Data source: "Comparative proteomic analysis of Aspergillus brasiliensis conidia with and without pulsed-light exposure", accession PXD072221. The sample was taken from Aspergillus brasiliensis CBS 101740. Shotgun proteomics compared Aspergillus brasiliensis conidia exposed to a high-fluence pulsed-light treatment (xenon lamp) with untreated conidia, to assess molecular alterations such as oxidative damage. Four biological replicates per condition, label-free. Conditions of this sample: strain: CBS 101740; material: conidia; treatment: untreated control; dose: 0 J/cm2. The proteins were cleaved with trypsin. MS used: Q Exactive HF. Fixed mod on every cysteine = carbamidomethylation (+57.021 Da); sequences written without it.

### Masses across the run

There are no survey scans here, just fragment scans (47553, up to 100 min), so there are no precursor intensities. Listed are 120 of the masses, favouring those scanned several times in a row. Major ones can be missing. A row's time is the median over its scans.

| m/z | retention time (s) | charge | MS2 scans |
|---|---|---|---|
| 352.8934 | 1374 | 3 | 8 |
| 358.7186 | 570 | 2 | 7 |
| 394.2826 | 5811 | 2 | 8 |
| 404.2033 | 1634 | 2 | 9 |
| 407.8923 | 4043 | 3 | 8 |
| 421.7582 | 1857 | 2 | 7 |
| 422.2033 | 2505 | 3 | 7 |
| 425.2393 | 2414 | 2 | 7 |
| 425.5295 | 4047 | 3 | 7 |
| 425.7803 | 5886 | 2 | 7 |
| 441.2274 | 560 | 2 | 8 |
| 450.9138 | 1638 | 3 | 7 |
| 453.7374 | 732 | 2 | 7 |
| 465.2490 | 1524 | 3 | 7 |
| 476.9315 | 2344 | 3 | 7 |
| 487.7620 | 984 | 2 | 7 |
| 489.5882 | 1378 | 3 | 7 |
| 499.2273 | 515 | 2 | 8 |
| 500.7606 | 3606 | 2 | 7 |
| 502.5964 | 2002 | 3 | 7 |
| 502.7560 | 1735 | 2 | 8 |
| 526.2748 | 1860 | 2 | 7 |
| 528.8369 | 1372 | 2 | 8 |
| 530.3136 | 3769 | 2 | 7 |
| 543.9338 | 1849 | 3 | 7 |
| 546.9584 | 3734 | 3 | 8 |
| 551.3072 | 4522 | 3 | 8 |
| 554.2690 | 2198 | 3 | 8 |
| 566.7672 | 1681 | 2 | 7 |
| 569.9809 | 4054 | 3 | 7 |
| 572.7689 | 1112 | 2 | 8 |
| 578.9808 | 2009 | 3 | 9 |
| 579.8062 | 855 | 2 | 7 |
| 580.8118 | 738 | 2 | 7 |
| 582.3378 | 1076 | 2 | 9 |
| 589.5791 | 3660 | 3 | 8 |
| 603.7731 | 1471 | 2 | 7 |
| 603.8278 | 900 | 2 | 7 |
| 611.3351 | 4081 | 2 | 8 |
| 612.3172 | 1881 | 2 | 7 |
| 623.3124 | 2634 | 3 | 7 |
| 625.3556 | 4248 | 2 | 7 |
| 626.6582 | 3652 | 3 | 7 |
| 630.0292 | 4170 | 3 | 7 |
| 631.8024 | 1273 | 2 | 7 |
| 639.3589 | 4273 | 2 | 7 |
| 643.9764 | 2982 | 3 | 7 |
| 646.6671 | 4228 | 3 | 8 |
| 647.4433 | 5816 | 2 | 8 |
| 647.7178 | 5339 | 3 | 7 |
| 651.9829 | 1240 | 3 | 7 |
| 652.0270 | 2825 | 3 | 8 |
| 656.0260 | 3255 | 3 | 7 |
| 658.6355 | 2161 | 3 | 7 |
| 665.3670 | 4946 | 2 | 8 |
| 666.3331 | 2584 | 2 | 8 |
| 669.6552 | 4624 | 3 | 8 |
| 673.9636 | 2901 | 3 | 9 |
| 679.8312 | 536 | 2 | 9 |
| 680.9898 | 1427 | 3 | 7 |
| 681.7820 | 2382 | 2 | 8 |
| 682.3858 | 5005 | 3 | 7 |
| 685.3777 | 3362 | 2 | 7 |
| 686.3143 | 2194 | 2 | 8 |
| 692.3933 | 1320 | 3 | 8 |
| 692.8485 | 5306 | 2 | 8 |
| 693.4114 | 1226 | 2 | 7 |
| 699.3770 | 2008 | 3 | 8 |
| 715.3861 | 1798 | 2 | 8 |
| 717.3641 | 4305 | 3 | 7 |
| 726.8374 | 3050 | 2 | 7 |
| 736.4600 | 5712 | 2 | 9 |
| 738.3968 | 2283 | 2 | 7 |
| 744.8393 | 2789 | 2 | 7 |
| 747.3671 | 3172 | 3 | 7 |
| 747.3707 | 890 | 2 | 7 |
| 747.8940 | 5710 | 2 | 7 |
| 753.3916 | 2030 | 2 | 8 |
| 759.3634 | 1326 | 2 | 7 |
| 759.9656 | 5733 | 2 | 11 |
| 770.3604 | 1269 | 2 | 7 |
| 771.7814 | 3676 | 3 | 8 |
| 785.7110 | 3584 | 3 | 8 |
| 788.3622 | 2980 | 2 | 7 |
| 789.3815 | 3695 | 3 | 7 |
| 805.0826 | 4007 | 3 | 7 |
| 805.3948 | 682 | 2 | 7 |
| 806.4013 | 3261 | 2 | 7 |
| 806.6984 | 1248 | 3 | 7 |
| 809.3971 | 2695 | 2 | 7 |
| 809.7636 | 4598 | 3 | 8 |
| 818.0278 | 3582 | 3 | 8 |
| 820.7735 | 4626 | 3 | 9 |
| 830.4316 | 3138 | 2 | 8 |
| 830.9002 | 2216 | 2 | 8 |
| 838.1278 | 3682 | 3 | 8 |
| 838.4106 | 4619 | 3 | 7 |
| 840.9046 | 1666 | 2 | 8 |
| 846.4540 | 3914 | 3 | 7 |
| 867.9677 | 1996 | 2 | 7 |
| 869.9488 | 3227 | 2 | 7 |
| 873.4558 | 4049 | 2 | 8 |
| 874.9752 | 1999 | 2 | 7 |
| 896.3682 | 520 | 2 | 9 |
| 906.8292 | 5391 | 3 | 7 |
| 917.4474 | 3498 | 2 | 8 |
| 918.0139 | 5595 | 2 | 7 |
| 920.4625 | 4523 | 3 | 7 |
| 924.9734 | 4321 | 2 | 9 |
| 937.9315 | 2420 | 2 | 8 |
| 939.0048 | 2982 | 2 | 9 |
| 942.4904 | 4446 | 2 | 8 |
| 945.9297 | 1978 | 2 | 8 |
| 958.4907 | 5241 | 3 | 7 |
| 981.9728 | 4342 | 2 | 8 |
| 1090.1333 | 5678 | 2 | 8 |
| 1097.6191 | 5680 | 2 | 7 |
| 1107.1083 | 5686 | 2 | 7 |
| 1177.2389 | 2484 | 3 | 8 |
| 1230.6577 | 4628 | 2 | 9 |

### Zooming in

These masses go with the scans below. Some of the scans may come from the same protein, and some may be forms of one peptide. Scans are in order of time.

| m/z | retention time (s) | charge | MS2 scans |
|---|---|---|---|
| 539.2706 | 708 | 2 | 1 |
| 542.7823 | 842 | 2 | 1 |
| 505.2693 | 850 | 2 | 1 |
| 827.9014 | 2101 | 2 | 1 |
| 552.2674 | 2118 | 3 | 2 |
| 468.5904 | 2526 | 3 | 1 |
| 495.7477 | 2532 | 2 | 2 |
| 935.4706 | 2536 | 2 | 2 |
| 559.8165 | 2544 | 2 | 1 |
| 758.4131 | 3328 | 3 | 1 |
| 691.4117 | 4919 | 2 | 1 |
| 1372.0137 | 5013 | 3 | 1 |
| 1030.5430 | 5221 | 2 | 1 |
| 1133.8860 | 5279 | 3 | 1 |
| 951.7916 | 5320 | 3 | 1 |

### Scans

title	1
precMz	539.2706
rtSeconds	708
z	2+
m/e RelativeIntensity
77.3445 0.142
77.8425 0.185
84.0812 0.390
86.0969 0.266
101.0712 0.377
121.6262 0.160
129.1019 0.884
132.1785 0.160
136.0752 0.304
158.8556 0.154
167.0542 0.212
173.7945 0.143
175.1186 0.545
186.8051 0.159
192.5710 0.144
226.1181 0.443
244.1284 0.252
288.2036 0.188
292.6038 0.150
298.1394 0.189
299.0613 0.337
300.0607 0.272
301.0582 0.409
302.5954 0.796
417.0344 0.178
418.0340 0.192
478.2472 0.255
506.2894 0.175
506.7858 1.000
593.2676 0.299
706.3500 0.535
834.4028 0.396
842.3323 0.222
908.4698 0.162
Shortlist: {"DKQLDTMAR": 0.99}
Identified fragments:
- 175.1186: y1 +R
- 478.2472: y4 +TMA
- 593.2676: y5 +D
- 706.3500: y6 +L
- 834.4028: y7 +Q
- 244.1284: b2 +DK
- 226.1181: b2-H2O
- 84.0812: immonium K-NH3
- 86.0969: immonium L/I
- 101.0712: immonium Q

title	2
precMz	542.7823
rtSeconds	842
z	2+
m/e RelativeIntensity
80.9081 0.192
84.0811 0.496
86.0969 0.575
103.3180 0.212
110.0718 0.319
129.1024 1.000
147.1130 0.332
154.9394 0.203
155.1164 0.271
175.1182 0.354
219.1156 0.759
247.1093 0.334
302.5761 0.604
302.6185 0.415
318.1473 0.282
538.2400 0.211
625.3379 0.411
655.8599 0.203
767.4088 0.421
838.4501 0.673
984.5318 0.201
Shortlist: {"M(ox)VAAAPNPAAR": 0.90}
Identified fragments:
- 175.1182: y1 +R
- 625.3379: y6
- 767.4088: y8 +AA
- 838.4501: y9 +A
- 247.1093: b2 +M(ox)V
- 318.1473: b3 +A
- 219.1156: a2

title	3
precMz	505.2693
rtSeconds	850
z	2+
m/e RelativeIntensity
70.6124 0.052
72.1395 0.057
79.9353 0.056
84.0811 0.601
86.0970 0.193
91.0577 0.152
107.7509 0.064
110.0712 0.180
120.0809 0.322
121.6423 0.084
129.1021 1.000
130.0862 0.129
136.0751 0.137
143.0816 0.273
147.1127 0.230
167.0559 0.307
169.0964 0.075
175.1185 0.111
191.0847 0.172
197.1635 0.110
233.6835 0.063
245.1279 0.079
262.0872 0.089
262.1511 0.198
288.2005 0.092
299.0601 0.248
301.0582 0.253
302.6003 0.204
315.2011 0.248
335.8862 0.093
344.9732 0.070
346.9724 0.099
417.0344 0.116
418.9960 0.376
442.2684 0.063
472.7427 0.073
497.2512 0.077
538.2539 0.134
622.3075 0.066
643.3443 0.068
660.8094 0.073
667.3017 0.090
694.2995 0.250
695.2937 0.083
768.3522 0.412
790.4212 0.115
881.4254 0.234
Shortlist: {"KLTEFESR": 0.99}
Identified fragments:
- 175.1185: y1 +R
- 262.1511: y2 +S
- 538.2539: y4 +FE
- 667.3017: y5 +E
- 768.3522: y6 +T
- 881.4254: y7 +L
- 245.1279: y2-NH3
- 84.0811: immonium K-NH3
- 86.0970: immonium L/I
- 120.0809: immonium F

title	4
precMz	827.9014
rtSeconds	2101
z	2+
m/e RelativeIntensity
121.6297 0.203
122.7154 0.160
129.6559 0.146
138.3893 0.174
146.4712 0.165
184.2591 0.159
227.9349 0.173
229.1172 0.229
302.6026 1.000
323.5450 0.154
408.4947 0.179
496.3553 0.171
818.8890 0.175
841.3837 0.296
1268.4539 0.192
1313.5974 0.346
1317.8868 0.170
Shortlist: {"EVITEEIHDEGEVR": 0.60}
Identified fragments:
- 841.3837: y7
- 1313.5974: y11
- 229.1172: b2 +EV
- 818.8890: prec-H2O²⁺

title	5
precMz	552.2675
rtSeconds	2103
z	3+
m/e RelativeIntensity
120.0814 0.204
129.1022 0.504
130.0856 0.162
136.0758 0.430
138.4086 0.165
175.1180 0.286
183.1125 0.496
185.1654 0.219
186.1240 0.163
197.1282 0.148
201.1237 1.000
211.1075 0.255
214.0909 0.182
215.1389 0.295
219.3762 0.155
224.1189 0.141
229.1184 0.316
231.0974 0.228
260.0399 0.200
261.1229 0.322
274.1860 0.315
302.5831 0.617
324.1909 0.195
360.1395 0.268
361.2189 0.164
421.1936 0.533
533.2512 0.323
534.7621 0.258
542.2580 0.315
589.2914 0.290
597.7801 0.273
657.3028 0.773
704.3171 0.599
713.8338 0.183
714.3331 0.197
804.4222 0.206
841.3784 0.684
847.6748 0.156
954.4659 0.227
Shortlist: {"EVITEEIHDEGEVR": 0.99}
Identified fragments:
- 175.1180: y1 +R
- 274.1860: y2 +V
- 589.2914: y5 +EGE
- 704.3171: y6 +D
- 841.3784: y7 +H
- 421.1936: y7²⁺
- 954.4659: y8 +I
- 542.2580: y9²⁺ +E
- 657.3028: y11²⁺ +TE
- 713.8338: y12²⁺ +I
- 229.1184: b2 +EV
- 533.2512: y9-H2O²⁺
- 597.7801: y10-H2O²⁺
- 211.1075: b2-H2O
- 324.1909: b3-H2O
- 201.1237: a2
- 197.1282: int(IT-H2O)
- 215.1389: int(IT)
- 231.0974: int(TE)
- 360.1395: int(TEE)
- 714.3331: y12²⁺ iso1

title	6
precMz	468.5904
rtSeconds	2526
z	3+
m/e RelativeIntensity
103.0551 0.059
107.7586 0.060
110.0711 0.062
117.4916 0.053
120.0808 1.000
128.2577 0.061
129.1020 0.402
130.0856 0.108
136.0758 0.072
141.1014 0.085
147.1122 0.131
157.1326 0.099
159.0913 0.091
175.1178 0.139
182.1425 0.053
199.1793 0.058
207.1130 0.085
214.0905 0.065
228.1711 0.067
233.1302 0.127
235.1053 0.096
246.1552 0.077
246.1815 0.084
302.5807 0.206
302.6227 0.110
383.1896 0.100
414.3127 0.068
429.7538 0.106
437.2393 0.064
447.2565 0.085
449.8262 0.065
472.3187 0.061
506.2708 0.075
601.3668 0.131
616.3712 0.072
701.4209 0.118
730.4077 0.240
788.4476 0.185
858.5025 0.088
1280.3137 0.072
Shortlist: {"M(ox)LADVKEELLAR": 0.99}
Identified fragments:
- 175.1178: y1 +R
- 246.1552: y2 +A
- 472.3187: y4 +LL
- 601.3668: y5 +E
- 730.4077: y6 +E
- 858.5025: y7 +K
- 429.7538: y7²⁺
- 383.1896: b4-CH4SO
- 233.1302: a2
- 447.2565: prec-CH4SO³⁺

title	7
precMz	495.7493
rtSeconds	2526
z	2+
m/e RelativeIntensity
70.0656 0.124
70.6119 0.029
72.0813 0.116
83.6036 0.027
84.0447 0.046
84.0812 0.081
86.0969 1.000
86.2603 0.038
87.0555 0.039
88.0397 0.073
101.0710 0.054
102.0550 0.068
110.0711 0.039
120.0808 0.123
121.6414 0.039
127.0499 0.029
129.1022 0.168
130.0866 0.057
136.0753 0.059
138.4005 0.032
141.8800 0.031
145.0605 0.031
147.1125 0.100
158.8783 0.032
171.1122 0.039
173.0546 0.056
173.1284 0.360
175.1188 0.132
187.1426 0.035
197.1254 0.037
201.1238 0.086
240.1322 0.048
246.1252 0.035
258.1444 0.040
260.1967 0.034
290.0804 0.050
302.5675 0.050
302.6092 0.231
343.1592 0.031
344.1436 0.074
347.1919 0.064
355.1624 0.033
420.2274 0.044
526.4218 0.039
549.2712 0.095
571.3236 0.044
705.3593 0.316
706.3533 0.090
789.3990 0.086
Shortlist: {"DGLGVECLK": 0.99}
Identified fragments:
- 147.1125: y1 +K
- 260.1967: y2 +L
- 420.2274: y3 +C
- 549.2712: y4 +E
- 705.3593: y6 +GV
- 173.0546: b2 +DG
- 343.1592: b4 +LG
- 129.1022: y1-H2O
- 130.0866: y1-NH3
- 88.0397: a1
- 145.0605: a2
- 258.1444: a3
- 171.1122: int(GL)
- 290.0804: int(EC)
- 72.0813: immonium V
- 84.0447: immonium E-H2O
- 84.0812: immonium K-NH3
- 86.0969: immonium L/I
- 102.0550: immonium E

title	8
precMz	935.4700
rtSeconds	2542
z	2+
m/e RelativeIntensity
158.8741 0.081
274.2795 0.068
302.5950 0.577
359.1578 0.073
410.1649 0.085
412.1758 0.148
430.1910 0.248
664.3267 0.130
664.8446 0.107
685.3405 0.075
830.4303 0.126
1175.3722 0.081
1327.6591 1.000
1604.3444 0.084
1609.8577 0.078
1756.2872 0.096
Shortlist: {"DGSVAIPAGSNAPVATESAR": 0.60}
Identified fragments:
- 830.4303: y8
- 1327.6591: y14
- 664.3267: y14²⁺
- 359.1578: b4
- 430.1910: b5 +A
- 412.1758: b5-H2O

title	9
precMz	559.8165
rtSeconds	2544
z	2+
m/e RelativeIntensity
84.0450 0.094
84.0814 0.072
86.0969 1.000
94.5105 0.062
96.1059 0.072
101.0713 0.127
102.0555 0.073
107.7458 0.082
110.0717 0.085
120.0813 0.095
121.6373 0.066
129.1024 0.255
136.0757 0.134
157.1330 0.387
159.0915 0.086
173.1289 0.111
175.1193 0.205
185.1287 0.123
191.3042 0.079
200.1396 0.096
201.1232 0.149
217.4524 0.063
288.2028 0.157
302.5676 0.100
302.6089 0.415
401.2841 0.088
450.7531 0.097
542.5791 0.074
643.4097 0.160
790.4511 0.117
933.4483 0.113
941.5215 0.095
Shortlist: {"LSQM(ox)ELILR": 0.99}
Identified fragments:
- 175.1193: y1 +R
- 288.2028: y2 +L
- 401.2841: y3 +I
- 643.4097: y5 +EL
- 790.4511: y6 +M(ox)
- 201.1232: b2 +LS
- 450.7531: y7-H2O²⁺
- 173.1289: a2
- 84.0450: immonium E-H2O
- 86.0969: immonium L/I
- 101.0713: immonium Q
- 102.0555: immonium E

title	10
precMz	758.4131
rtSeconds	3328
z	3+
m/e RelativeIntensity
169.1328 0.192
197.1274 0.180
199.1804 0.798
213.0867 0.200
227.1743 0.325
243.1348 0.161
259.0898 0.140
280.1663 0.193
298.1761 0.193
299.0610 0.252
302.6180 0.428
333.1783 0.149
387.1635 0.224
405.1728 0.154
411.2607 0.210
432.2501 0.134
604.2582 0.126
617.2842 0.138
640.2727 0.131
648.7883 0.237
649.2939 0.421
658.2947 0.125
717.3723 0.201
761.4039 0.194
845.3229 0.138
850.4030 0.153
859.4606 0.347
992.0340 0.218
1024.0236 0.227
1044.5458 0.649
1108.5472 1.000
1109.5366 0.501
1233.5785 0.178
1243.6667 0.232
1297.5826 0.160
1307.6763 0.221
Shortlist: {"IIEEAPVTIAKPITFQAM(ox)ER": 0.90}
Identified fragments:
- 1108.5472: y9
- 1307.6763: y11 +AK
- 761.4039: y13²⁺ +TI
- 859.4606: y15²⁺ +PV
- 1024.0236: y18²⁺ +EEA
- 227.1743: b2 +II
- 1044.5458: y9-CH4SO
- 1243.6667: y11-CH4SO
- 199.1804: a2
- 280.1663: int(PVT-H2O)
- 298.1761: int(PVT)
- 411.2607: int(PVTI)

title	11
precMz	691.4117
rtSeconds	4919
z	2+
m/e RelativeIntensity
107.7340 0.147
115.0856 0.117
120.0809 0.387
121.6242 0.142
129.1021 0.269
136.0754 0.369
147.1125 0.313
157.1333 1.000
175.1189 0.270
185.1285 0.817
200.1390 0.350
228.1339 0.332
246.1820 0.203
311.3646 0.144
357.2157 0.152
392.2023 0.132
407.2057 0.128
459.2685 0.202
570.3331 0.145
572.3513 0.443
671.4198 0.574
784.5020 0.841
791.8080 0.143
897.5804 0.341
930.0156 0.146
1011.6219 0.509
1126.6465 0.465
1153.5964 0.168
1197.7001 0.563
Shortlist: {"ALADGGLLVLLNGR": 0.99}
Identified fragments:
- 175.1189: y1 +R
- 459.2685: y4 +LNG
- 572.3513: y5 +L
- 671.4198: y6 +V
- 784.5020: y7 +L
- 897.5804: y8 +L
- 1011.6219: y10 +GG
- 1126.6465: y11 +D
- 1197.7001: y12 +A
- 185.1285: b2 +AL
- 157.1333: a2
- 200.1390: int(LN-CO)
- 228.1339: int(LN)

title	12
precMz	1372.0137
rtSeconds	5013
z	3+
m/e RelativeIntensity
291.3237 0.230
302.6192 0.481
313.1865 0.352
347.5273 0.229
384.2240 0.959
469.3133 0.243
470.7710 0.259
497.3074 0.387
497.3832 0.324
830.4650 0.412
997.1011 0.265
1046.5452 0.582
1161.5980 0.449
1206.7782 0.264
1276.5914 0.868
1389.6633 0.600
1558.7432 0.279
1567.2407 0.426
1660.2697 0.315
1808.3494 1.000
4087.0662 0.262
Shortlist: {"AIAQIPSLADQ(deam)RPPVGECIDYSELVLDDTDNLVEISR at M+1": 0.55}
Identified fragments:
- 830.4650: y7
- 1046.5452: y9 +TD
- 1276.5914: y11 +DD
- 1389.6633: y12 +L
- 1567.2407: y27²⁺
- 1660.2697: y29²⁺ +AD
- 384.2240: b4
- 497.3074: b5 +I
- 1558.7432: y27-NH3²⁺
- 469.3133: a5
- 313.1865: int(IAQ)

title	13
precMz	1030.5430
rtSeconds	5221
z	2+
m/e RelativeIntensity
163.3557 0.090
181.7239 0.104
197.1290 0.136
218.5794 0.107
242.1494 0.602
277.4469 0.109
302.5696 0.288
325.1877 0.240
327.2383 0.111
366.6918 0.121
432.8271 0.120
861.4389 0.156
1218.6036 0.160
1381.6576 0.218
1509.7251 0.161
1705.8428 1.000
Shortlist: {"GAIIPVQYLEDAEEFLPR": 0.90}
Identified fragments:
- 861.4389: y7
- 1218.6036: y10 +LED
- 1381.6576: y11 +Y
- 1509.7251: y12 +Q
- 1705.8428: y14 +PV
- 242.1494: b3 +GAI
- 197.1290: int(PV)
- 325.1877: int(PVQ)

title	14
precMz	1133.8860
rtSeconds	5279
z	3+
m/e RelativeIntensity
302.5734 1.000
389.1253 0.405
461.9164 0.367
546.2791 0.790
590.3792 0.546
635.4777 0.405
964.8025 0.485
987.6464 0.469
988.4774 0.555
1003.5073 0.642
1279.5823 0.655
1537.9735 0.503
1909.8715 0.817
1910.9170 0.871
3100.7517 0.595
Shortlist: {"WLIAGKEDEEGFLPGLFDTGSFEEALGGWAR at M+2": 0.60}
Identified fragments:
- 546.2791: y5
- 988.4774: y9
- 1279.5823: y12 +GSF
- 1909.8715: y18

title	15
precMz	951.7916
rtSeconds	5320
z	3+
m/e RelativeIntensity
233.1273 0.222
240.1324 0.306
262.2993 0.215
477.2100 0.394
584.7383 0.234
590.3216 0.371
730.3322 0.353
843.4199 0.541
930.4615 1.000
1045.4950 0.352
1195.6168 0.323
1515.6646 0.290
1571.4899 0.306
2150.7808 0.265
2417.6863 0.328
Shortlist: {"IGMADELIPYFSVAWNDPENPAAGFK at M+1": 0.55}
Identified fragments:
- 590.3216: y6
- 930.4615: y9 +PEN
- 1045.4950: y10 +D
- 730.3322: b7
- 843.4199: b8 +I
- 240.1324: int(PAA)

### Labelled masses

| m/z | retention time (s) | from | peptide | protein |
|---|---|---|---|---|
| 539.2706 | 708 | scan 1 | DKQLDTMAR | Uncharacterized protein (A0A1L9U753) |
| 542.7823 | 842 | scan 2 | M(ox)VAAAPNPAAR | Uncharacterized protein (A0A1L9U753) |
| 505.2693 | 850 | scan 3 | KLTEFESR | Uncharacterized protein (A0A1L9U753) |
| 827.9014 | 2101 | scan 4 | EVITEEIHDEGEVR (uncertain) | Uncharacterized protein (A0A1L9U753), if the peptide is right |
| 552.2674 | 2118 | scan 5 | EVITEEIHDEGEVR | Uncharacterized protein (A0A1L9U753) |
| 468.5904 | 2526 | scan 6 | M(ox)LADVKEELLAR | Uncharacterized protein (A0A1L9U753) |
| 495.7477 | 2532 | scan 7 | DGLGVECLK | Uncharacterized protein (A0A1L9U753) |
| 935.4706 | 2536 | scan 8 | DGSVAIPAGSNAPVATESAR (uncertain) | Uncharacterized protein (A0A1L9U753), if the peptide is right |
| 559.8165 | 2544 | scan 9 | LSQM(ox)ELILR | Uncharacterized protein (A0A1L9U753) |
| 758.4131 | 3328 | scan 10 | IIEEAPVTIAKPITFQAM(ox)ER | Uncharacterized protein (A0A1L9U753) |
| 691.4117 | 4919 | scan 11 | ALADGGLLVLLNGR | Uncharacterized protein (A0A1L9U753) |
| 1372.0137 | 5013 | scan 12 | AIAQIPSLADQ(deam)RPPVGECIDYSELVLDDTDNLVEISR at M+1 (uncertain) | Uncharacterized protein (A0A1L9U753), if the peptide is right |
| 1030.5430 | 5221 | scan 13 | GAIIPVQYLEDAEEFLPR | Uncharacterized protein (A0A1L9U753) |
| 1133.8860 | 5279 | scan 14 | WLIAGKEDEEGFLPGLFDTGSFEEALGGWAR at M+2 (uncertain) | Uncharacterized protein (A0A1L9U753), if the peptide is right |
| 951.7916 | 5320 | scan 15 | IGMADELIPYFSVAWNDPENPAAGFK at M+1 (uncertain) | Uncharacterized protein (A0A1L9U753), if the peptide is right |

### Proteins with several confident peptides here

- Scans 1, 2, 3, 5, 6, 7, 9, 10, 11 and 13: 10 peptides of Uncharacterized protein (ASPBRDRAFT_341015, A0A1L9U753). These scans cover residues 316-335, 645-658, 998-1005, 1030-1038, 1175-1192, 1257-1268, 1699-1712, 1723-1731, 2063-2071 and 2164-2174 of its 2283 residues. Scans 4, 8, 12, 14 and 15 may belong here too.